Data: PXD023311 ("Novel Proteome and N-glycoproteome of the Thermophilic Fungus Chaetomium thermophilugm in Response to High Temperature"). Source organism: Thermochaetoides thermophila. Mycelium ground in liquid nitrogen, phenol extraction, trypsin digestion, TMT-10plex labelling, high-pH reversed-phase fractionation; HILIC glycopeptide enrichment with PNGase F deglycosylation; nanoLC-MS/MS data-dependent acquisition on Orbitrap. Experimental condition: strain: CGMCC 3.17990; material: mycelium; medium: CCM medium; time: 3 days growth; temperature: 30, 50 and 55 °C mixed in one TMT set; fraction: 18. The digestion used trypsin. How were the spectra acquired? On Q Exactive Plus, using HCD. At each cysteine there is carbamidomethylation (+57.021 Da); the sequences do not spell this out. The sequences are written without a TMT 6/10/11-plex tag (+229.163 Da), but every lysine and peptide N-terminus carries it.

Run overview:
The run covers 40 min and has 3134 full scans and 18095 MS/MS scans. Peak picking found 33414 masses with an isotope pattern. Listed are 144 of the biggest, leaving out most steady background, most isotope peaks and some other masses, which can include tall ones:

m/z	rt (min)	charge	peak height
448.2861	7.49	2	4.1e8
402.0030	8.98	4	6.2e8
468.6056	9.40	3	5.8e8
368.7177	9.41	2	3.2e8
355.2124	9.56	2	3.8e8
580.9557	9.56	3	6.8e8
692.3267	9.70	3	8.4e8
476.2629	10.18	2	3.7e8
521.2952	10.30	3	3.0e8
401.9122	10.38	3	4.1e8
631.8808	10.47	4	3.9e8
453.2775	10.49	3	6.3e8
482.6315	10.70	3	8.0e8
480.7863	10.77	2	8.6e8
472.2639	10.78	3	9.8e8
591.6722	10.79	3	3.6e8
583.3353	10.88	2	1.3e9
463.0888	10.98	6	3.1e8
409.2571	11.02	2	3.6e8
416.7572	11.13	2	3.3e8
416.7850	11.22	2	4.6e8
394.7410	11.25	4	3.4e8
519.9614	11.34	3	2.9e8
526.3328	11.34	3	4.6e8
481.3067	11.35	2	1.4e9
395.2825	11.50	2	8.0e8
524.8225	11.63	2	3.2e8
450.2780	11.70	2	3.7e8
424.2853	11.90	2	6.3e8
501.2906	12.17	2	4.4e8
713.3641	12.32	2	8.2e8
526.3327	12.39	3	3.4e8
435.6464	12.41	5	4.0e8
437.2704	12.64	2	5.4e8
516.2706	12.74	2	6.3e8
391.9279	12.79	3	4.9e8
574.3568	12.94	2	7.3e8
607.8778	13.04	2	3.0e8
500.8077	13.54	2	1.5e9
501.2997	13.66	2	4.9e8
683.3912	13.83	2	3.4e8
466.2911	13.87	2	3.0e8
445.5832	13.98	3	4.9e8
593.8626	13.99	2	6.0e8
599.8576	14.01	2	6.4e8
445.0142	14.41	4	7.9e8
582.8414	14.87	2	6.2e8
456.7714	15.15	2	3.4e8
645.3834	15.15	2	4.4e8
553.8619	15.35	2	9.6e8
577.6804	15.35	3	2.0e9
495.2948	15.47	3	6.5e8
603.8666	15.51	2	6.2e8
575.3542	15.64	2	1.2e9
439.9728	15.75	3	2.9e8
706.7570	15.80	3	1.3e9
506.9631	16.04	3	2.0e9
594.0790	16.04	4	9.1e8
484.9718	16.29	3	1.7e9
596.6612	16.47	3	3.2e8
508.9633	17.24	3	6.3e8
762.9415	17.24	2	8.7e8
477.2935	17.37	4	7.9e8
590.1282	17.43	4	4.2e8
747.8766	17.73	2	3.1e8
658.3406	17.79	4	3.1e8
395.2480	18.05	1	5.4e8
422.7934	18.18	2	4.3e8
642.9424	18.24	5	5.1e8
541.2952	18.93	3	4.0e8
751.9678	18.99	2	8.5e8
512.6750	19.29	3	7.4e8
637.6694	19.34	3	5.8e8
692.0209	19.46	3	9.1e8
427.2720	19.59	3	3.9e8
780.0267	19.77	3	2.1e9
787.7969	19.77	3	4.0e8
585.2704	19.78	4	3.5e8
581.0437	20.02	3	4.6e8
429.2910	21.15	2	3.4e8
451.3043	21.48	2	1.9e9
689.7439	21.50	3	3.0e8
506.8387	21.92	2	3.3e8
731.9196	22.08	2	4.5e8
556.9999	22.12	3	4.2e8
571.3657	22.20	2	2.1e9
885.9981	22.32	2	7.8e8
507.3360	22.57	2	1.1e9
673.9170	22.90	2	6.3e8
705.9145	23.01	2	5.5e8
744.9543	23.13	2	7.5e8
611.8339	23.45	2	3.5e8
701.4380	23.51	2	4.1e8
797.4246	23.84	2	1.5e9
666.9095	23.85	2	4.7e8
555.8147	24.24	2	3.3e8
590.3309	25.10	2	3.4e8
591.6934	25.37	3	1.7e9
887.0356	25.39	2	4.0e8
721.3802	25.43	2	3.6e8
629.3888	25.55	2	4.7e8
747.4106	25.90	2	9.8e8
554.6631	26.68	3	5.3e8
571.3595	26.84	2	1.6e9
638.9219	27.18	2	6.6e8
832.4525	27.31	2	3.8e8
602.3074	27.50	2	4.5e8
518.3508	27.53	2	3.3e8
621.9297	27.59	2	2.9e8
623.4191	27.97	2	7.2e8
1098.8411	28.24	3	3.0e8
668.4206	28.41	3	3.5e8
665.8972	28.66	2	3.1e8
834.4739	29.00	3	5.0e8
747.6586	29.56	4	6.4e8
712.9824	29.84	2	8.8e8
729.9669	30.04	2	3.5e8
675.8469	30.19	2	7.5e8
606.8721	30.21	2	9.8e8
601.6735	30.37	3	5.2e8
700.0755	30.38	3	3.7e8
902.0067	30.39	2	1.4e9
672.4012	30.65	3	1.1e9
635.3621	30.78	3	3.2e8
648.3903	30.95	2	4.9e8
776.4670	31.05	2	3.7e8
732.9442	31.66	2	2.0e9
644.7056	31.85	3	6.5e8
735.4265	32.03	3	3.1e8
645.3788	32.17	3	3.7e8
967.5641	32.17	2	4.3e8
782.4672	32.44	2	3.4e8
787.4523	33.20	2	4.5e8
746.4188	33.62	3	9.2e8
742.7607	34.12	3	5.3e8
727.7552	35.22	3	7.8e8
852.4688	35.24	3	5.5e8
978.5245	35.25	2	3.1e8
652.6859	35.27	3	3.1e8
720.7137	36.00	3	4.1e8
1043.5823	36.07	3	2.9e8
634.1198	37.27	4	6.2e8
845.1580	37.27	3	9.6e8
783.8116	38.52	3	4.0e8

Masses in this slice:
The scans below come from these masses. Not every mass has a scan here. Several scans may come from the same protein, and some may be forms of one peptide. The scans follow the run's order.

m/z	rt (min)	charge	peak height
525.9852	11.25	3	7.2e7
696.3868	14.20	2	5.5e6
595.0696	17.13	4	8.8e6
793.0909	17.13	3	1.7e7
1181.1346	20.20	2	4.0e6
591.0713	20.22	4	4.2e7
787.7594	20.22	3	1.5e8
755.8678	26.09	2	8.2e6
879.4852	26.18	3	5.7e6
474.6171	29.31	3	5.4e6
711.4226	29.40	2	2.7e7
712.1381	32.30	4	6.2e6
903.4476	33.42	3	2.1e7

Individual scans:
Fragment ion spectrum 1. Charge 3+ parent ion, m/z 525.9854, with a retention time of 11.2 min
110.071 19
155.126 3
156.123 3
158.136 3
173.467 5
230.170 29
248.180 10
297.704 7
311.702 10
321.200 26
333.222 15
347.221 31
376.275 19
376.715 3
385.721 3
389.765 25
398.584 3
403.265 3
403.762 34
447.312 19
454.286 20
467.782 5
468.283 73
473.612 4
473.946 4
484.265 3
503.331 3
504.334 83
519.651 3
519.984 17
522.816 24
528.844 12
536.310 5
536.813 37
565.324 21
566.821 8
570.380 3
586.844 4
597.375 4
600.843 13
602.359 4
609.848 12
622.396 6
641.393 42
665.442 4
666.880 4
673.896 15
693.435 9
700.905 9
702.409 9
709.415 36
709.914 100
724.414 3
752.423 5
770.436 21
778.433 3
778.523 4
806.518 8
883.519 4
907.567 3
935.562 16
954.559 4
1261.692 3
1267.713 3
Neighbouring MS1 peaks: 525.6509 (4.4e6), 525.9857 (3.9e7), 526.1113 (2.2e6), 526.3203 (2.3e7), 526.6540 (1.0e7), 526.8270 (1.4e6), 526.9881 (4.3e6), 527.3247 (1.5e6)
Peptide call: no peptide assigned

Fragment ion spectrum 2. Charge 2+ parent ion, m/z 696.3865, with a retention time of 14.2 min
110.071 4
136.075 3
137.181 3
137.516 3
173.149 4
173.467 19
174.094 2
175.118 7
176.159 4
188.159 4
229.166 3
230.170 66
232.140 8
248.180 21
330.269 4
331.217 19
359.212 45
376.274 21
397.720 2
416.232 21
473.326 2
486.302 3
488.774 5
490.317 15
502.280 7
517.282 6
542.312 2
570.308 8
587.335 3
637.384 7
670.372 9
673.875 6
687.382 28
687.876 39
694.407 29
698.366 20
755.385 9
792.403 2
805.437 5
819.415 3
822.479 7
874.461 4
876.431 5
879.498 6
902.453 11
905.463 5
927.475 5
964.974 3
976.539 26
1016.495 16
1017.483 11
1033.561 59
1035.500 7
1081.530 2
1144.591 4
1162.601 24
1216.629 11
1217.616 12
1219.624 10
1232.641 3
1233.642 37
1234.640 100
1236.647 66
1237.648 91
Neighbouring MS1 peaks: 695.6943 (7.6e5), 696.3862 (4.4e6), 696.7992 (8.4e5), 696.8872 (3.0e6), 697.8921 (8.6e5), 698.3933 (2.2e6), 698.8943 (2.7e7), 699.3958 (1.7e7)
Peptide call: EGPGQGFNK
Est. probability: 0.99
From: Nudix hydrolase domain-containing protein (CTHT_0071040, G0SFJ3, Chaetomium thermophilum)
Peak identities: 230.170 tag ion | 1033.561 y8 | 359.212 b1 | 687.876 p-NH3^2 | 694.407 y4 | 687.382 p-H2O^2 | 976.539 y7 | 416.232 b2 | 376.274 y1 | 698.366 b5 | 331.217 a1 | 1016.495 b8 | 490.317 y2 | 902.453 b7 | 670.372 a5 | 755.385 b6 | 570.308 b4 | 637.384 y3 | 517.282 y8^2 | 488.774 y7^2 | 805.437 y5-NH3 | 874.461 a7 | 542.312 a4

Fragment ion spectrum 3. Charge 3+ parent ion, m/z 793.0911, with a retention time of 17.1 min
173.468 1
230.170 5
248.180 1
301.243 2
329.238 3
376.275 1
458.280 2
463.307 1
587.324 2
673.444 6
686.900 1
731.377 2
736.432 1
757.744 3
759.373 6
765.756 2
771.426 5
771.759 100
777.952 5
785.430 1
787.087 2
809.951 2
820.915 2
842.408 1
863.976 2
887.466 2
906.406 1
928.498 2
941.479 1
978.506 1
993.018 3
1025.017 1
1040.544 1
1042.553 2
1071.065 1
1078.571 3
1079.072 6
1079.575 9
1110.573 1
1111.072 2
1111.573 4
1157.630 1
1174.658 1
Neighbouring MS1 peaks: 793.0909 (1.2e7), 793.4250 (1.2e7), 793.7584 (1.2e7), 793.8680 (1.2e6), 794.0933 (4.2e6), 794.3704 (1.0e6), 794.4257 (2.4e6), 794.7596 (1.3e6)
Peptide call: VEEGDM[Oxidation]VVVGQCRPLSK
Est. probability: 0.99
From: 40S ribosomal protein S11-like protein (CTHT_0060290, G0SF00, Chaetomium thermophilum)
Peak identities: 771.759 p-CH4SO^3 | 673.444 y4 | 759.373 b5 | 230.170 tag ion | 777.952 y12-CH4SO^2 | 993.018 y16-CH4SO^2 | 329.238 b1 | 731.377 a5 | 887.466 y14-NH3^2 | 458.280 b2 | 587.324 b3 | 301.243 a1 | 809.951 y12^2 | 787.087 p-H2O^3 | 941.479 b7-CH4SO | 1040.544 b8-CH4SO | 736.432 y11^2 | 842.408 b6-CH4SO | 376.275 y1 | 906.406 b6 | 463.307 y2 | 1025.017 y16^2 | 686.900 y10^2 | 1157.630 y8-NH3 | 1174.658 y8

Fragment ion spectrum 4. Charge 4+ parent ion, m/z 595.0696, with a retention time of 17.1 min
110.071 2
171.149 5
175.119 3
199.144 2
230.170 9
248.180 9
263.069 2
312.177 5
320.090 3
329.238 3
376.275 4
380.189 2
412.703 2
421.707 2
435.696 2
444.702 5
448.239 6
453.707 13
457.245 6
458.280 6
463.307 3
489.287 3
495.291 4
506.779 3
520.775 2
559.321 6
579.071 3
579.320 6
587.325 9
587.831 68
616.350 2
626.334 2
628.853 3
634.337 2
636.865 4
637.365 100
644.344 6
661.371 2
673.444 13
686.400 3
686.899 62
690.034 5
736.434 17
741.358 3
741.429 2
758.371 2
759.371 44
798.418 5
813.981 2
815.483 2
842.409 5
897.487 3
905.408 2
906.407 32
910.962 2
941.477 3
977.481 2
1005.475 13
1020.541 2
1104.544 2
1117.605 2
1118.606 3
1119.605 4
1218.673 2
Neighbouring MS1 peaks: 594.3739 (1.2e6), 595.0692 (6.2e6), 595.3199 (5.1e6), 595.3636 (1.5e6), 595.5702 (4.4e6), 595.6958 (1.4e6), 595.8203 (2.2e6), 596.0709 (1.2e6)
The same neutral mass as scan 3, at another charge and at about the same time. Shared peaks include that scan's b3, b5, b6, y1, y2, y4, y10^2 and y11^2.
Peptide call: VEEGDM[Oxidation]VVVGQCRPLSK
Est. probability: 0.99
From: 40S ribosomal protein S11-like protein (CTHT_0060290, G0SF00, Chaetomium thermophilum)
Peak identities: 637.365 y9^2 | 587.831 y8^2 | 686.899 y10^2 | 759.371 b5 | 906.407 b6 | 736.434 y11^2 | 1005.475 b7 | 673.444 y4 | 587.325 b3 | 230.170 tag ion | 458.280 b2 | 559.321 y7^2 | 579.320 y8-NH3^2 | 644.344 b4 | 842.409 b6-CH4SO | 171.149 internal VV-CO | 376.275 y1 | 495.291 y6^2 | 579.071 p-CH4SO^4 | 329.238 b1 | 741.358 b5-H2O | 628.853 y9-NH3^2 | 941.477 b7-CH4SO | 463.307 y2 | 320.090 internal GDM[Oxidation] | 616.350 a4 | 199.144 internal VV | 263.069 internal DM[Oxidation] | 1104.544 b8 | 977.481 a7 | 626.334 b4-H2O

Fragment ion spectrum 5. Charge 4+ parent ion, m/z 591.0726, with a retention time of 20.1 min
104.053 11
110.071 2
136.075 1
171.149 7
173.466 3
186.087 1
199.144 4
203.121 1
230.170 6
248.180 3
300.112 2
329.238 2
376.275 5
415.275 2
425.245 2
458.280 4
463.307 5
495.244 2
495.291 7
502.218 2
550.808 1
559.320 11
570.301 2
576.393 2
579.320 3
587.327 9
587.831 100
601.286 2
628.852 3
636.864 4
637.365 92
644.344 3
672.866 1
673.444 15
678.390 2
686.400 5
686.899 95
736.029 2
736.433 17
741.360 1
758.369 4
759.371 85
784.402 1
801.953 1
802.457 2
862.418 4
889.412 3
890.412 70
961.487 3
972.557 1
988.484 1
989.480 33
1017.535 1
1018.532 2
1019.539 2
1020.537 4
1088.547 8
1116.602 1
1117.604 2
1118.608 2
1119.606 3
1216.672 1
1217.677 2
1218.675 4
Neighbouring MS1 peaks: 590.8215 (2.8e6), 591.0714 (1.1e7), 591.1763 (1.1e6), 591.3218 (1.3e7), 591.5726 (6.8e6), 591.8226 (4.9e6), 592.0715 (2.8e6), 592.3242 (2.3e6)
Against scan 4, this peptide measures about 15.99 Da lighter. The peaks in common include that scan's y2, y4, y6^2, y7^2, y8^2, y9^2, y10^2 and y11^2. Shifted by that mass: that scan's b6 to 890.412, b7 to 989.480, b8 to 1088.547.
Peptide call: VEEGDMVVVGQCRPLSK
Est. probability: 0.99
From: 40S ribosomal protein S11-like protein (CTHT_0060290, G0SF00, Chaetomium thermophilum)
Peak identities: 587.831 y8^2 | 686.899 y10^2 | 637.365 y9^2 | 759.371 b5 | 890.412 b6 | 989.480 b7 | 736.433 y11^2 | 673.444 y4 | 104.053 imm(M) | 559.320 y7^2 | 587.327 b3 | 1088.547 b8 | 171.149 internal VV-CO | 495.291 y6^2 | 230.170 tag ion | 376.275 y1 | 463.307 y2 | 199.144 internal VV | 862.418 a6 | 458.280 b2 | 644.344 b4 | 961.487 a7 | 579.320 y8-NH3^2 | 628.852 y9-NH3^2 | 329.238 b1 | 678.390 y10-NH3^2 | 576.393 y3 | 415.275 y5^2 | 502.218 internal GQCR | 802.457 y12^2 iso1 | 425.245 y9^3 | 550.808 y7-NH3^2 | 741.360 b5-H2O | 801.953 y12^2 | 186.087 internal GQ | 972.557 y6-NH3

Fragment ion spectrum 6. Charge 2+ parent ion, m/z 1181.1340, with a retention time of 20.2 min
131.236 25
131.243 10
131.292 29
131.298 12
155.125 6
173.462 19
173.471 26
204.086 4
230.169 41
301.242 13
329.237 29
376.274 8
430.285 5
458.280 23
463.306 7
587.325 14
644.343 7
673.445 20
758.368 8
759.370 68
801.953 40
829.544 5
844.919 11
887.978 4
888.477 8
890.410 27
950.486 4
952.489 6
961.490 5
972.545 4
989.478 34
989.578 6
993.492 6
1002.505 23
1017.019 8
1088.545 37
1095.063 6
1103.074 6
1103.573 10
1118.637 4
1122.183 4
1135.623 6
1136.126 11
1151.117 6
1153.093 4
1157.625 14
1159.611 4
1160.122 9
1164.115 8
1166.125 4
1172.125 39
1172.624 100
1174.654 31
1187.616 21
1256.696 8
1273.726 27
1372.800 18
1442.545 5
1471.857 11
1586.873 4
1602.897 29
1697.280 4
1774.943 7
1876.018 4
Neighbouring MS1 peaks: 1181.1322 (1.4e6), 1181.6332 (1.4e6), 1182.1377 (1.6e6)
Same neutral mass as scan 5, in a different charge state and at about the same time. The peaks in common include scan 5's b5, b6, b7, b8, y1, y2, y4 and y12^2.
Peptide call: VEEGDMVVVGQCRPLSK
Est. probability: 0.99
From: 40S ribosomal protein S11-like protein (CTHT_0060290, G0SF00, Chaetomium thermophilum)
Peak identities: 1172.624 p-NH3^2 | 759.370 b5 | 230.169 tag ion | 801.953 y12^2 | 1172.125 p-H2O^2 | 1088.545 b8 | 989.478 b7 | 1174.654 y8 | 329.237 b1 | 1602.897 y12 | 890.410 b6 | 1273.726 y9 | 458.280 b2 | 1187.616 b9 | 673.445 y4 | 1372.800 y10 | 587.325 b3 | 1157.625 y8-NH3 | 301.242 a1 | 844.919 b13^2 | 1471.857 y11 | 888.477 y14^2 iso1 | 1017.019 y16^2 | 1256.696 y9-NH3 | 376.274 y1 | 644.343 b4 | 1774.943 y14 | 463.306 y2 | 989.578 y6 | 952.489 y15^2 | 993.492 b16^2 | 829.544 y5 | 961.490 a7 | 430.285 a2 | 887.978 y14^2 | 972.545 y6-NH3

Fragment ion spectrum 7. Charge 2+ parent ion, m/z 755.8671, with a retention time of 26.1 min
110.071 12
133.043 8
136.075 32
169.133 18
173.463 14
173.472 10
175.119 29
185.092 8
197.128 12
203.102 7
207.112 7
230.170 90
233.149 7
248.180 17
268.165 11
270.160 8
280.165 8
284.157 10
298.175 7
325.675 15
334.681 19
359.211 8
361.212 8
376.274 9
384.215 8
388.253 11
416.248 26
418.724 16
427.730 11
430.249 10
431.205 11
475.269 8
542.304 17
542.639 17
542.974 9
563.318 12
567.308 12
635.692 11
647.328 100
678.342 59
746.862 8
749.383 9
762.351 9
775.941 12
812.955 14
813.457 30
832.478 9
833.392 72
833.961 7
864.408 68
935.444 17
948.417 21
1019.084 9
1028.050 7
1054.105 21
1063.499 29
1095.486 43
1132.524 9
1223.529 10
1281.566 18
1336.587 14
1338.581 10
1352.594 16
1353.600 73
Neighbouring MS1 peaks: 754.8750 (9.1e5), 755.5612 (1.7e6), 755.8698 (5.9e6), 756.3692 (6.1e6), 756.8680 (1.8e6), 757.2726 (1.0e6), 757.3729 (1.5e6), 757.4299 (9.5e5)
Peptide call: WFDADAQCLR
Est. probability: 0.99
From: ubiquitinyl hydrolase 1 (CTHT_0061210, G0SF90, Chaetomium thermophilum)
Peak identities: 647.328 y5 | 230.170 tag ion | 833.392 y7 | 864.408 b5 | 678.342 b3 | 1095.486 y9 | 1063.499 b7 | 175.119 y1 | 416.248 b1 | 948.417 y8 | 935.444 b6 | 563.318 b2 | 431.205 y3-NH3 | 388.253 a1 | 1223.529 b8 | 749.383 b4 | 762.351 y6 | 133.043 imm(C(cam)) | 746.862 p-H2O^2

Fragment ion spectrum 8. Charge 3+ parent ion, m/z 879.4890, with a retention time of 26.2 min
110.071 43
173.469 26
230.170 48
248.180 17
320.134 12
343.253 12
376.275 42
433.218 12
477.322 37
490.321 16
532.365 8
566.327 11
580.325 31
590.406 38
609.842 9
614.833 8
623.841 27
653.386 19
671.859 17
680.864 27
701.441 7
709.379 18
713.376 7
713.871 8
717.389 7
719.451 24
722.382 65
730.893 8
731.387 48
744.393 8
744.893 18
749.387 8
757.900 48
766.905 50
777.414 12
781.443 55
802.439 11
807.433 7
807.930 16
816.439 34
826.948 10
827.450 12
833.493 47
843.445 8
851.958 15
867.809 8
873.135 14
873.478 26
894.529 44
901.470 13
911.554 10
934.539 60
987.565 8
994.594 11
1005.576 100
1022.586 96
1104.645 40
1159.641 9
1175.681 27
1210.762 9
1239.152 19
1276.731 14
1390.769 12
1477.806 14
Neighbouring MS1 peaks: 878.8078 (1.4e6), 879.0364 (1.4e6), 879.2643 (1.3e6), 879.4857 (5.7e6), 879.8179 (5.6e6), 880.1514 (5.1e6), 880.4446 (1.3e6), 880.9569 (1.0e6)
Peptide call: LFYQLQHSNTAVATNELTK
Est. probability: 0.99
From: ubiquitinyl hydrolase 1 (CTHT_0061210, G0SF90, Chaetomium thermophilum)
Peak identities: 1005.576 y7 | 1022.586 b6 | 722.382 b10-H2O^2 | 934.539 y6 | 781.443 b4 | 766.905 b11^2 | 230.170 tag ion | 757.900 b11-H2O^2 | 731.387 b10^2 | 833.493 y5 | 894.529 b5 | 110.071 imm(H) | 376.275 y1 | 1104.645 y8 | 590.406 y3 | 477.322 y2 | 816.439 b12^2 | 580.325 b7^2 | 623.841 b8^2 | 680.864 b9^2 | 1175.681 y9 | 873.478 p-H2O^3 | 719.451 y4 | 653.386 b3 | 671.859 b9-H2O^2 | 490.321 b2 | 807.930 y13^2 | 851.958 b13^2 | 1477.806 y12 | 1276.731 y10 | 343.253 b1 | 1390.769 y11 | 994.594 a6 | 1159.641 b7 | 730.893 y12-NH3^2 | 843.445 b13-NH3^2 | 987.565 y7-H2O | 614.833 b8-H2O^2 | 807.433 b12-H2O^2 | 701.441 y4-H2O

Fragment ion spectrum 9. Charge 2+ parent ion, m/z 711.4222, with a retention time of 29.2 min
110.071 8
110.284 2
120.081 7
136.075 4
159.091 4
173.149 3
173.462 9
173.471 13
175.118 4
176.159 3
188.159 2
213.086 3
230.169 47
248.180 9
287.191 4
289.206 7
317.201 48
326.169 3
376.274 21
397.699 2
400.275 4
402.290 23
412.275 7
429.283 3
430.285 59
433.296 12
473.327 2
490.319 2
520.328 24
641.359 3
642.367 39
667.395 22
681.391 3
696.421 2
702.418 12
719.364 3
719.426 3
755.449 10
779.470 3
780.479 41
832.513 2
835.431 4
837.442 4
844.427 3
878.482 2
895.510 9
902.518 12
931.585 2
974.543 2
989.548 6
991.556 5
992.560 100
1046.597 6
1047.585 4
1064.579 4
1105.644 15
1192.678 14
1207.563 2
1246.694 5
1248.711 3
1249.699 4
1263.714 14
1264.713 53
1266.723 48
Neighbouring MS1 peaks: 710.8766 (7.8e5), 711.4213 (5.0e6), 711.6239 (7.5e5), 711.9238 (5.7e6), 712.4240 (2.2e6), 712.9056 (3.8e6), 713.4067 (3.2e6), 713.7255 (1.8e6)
Peptide call: SLPDLFSGK
Est. probability: 0.99
From: ubiquitinyl hydrolase 1 (CTHT_0061210, G0SF90, Chaetomium thermophilum)
Peak identities: 992.560 y7 | 430.285 b2 | 317.201 b1 | 230.169 tag ion | 780.479 y5 | 642.367 b4 | 520.328 y3 | 402.290 a2 | 667.395 y4 | 376.274 y1 | 1105.644 y8 | 433.296 y2 | 902.518 b6 | 702.418 p-H2O^2 | 755.449 b5 | 895.510 y6 | 289.206 a1 | 120.081 imm(F) | 412.275 b2-H2O | 989.548 b7 | 326.169 internal LPD | 213.086 internal PD | 974.543 y7-H2O | 878.482 y6-NH3

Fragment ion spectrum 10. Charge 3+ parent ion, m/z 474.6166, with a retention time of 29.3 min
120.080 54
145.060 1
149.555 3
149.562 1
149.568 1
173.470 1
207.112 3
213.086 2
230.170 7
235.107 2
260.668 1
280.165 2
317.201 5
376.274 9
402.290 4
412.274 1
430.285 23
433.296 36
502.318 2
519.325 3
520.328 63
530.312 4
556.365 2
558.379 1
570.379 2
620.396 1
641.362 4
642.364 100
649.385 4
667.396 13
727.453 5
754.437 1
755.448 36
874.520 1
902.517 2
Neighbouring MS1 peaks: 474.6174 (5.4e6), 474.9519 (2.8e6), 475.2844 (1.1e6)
Same neutral mass as scan 9, in a different charge state and at about the same time. The peaks in common include that scan's b2, b4, b5, b6, y1, y2, y3 and y4.
Peptide call: SLPDLFSGK
Est. probability: 0.99
From: ubiquitinyl hydrolase 1 (CTHT_0061210, G0SF90, Chaetomium thermophilum)
Peak identities: 642.364 b4 | 520.328 y3 | 120.080 imm(F) | 755.448 b5 | 433.296 y2 | 430.285 b2 | 667.396 y4 | 376.274 y1 | 230.170 tag ion | 727.453 a5 | 317.201 b1 | 649.385 y4-H2O | 402.290 a2 | 207.112 internal FS-CO | 502.318 y3-H2O | 213.086 internal PD | 235.107 internal FS | 902.517 b6 | 412.274 b2-H2O | 260.668 y3^2 | 145.060 internal SG | 874.520 a6

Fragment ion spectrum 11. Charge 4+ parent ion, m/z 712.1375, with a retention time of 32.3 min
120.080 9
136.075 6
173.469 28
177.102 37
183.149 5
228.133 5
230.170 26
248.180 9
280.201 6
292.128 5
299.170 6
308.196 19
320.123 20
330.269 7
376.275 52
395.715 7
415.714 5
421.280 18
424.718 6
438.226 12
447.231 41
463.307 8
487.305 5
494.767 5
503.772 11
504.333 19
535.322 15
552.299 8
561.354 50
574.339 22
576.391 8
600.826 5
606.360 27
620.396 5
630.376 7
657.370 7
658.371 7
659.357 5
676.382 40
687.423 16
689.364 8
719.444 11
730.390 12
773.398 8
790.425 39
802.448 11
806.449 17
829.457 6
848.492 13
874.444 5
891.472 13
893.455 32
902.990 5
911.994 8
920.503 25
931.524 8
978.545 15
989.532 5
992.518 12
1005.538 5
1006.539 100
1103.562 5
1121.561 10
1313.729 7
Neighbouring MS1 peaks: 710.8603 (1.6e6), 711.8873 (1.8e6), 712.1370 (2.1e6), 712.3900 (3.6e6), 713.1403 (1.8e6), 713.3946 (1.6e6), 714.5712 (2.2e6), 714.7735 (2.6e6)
Peptide call: none found

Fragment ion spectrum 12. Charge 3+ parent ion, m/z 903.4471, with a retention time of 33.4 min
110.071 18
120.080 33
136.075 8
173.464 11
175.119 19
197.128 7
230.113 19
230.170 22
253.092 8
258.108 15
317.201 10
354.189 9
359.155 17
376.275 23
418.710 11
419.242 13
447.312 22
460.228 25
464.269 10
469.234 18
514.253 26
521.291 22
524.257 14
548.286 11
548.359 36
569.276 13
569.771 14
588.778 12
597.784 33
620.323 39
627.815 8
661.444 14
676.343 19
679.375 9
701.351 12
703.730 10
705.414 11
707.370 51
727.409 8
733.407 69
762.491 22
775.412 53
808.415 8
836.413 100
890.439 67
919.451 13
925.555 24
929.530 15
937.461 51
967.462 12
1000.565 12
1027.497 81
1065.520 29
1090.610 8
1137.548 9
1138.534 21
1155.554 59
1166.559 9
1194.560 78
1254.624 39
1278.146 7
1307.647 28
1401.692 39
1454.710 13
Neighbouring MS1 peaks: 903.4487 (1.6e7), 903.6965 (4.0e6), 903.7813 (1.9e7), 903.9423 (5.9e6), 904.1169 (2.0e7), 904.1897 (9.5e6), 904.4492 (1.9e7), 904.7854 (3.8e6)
Peptide call: SFGWETQEIFVQHDVQELMR
Est. probability: 0.99
From: ubiquitinyl hydrolase 1 (CTHT_0061210, G0SF90, Chaetomium thermophilum)
Peak identities: 836.413 b5 | 1027.497 y8 | 1194.560 b8 | 890.439 y7 | 1155.554 y9 | 775.412 y6 | 937.461 b6 | 707.370 b4 | 1401.692 y11 | 1254.624 y10 | 120.080 imm(F) | 1065.520 b7 | 1307.647 b9 | 514.253 y8^2 | 230.170 tag ion | 521.291 b3 | 1138.534 y9-NH3 | 175.119 y1 | 676.343 y5 | 230.113 internal TQ | 110.071 imm(H) | 359.155 internal ETQ | 258.108 internal QE | 569.771 y9-NH3^2 | 1454.710 b10 | 419.242 y3 | 569.276 y9-H2O^2 | 919.451 b6-H2O | 701.351 y11^2 | 967.462 b14^2 | 548.286 y4 | 464.269 b2 | 317.201 b1 | 1137.548 y9-H2O | 679.375 a4 | 1166.559 a8 | 253.092 internal HD | 808.415 a5 | 627.815 y10^2

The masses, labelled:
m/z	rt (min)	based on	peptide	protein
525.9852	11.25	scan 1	unknown	-
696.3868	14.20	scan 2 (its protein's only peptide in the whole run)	EGPGQGFNK	Nudix hydrolase domain-containing protein (G0SFJ3) (rests on one peptide)
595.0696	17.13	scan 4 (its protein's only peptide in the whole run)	VEEGDM[Oxidation]VVVGQCRPLSK	40S ribosomal protein S11-like protein (G0SF00) (rests on one peptide)
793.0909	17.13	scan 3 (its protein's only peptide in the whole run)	VEEGDM[Oxidation]VVVGQCRPLSK	40S ribosomal protein S11-like protein (G0SF00) (rests on one peptide)
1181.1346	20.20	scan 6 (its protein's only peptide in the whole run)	VEEGDMVVVGQCRPLSK	40S ribosomal protein S11-like protein (G0SF00) (rests on one peptide)
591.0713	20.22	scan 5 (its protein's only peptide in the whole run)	VEEGDMVVVGQCRPLSK	40S ribosomal protein S11-like protein (G0SF00) (rests on one peptide)
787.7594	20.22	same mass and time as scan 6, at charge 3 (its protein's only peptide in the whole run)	VEEGDMVVVGQCRPLSK	40S ribosomal protein S11-like protein (G0SF00) (rests on one peptide)
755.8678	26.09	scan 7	WFDADAQCLR	ubiquitinyl hydrolase 1 (G0SF90)
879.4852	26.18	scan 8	LFYQLQHSNTAVATNELTK	ubiquitinyl hydrolase 1 (G0SF90)
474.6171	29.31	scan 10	SLPDLFSGK	ubiquitinyl hydrolase 1 (G0SF90)
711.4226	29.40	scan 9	SLPDLFSGK	ubiquitinyl hydrolase 1 (G0SF90)
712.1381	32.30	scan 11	unknown	-
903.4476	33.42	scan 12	SFGWETQEIFVQHDVQELMR	ubiquitinyl hydrolase 1 (G0SF90)

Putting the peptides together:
- Scans 7, 8, 9, 10 and 12: 4 peptides of ubiquitinyl hydrolase 1 (CTHT_0061210, G0SF90, Chaetomium thermophilum). These scans cover residues 303-341, 359-367 and 762-771 of its 1195 residues.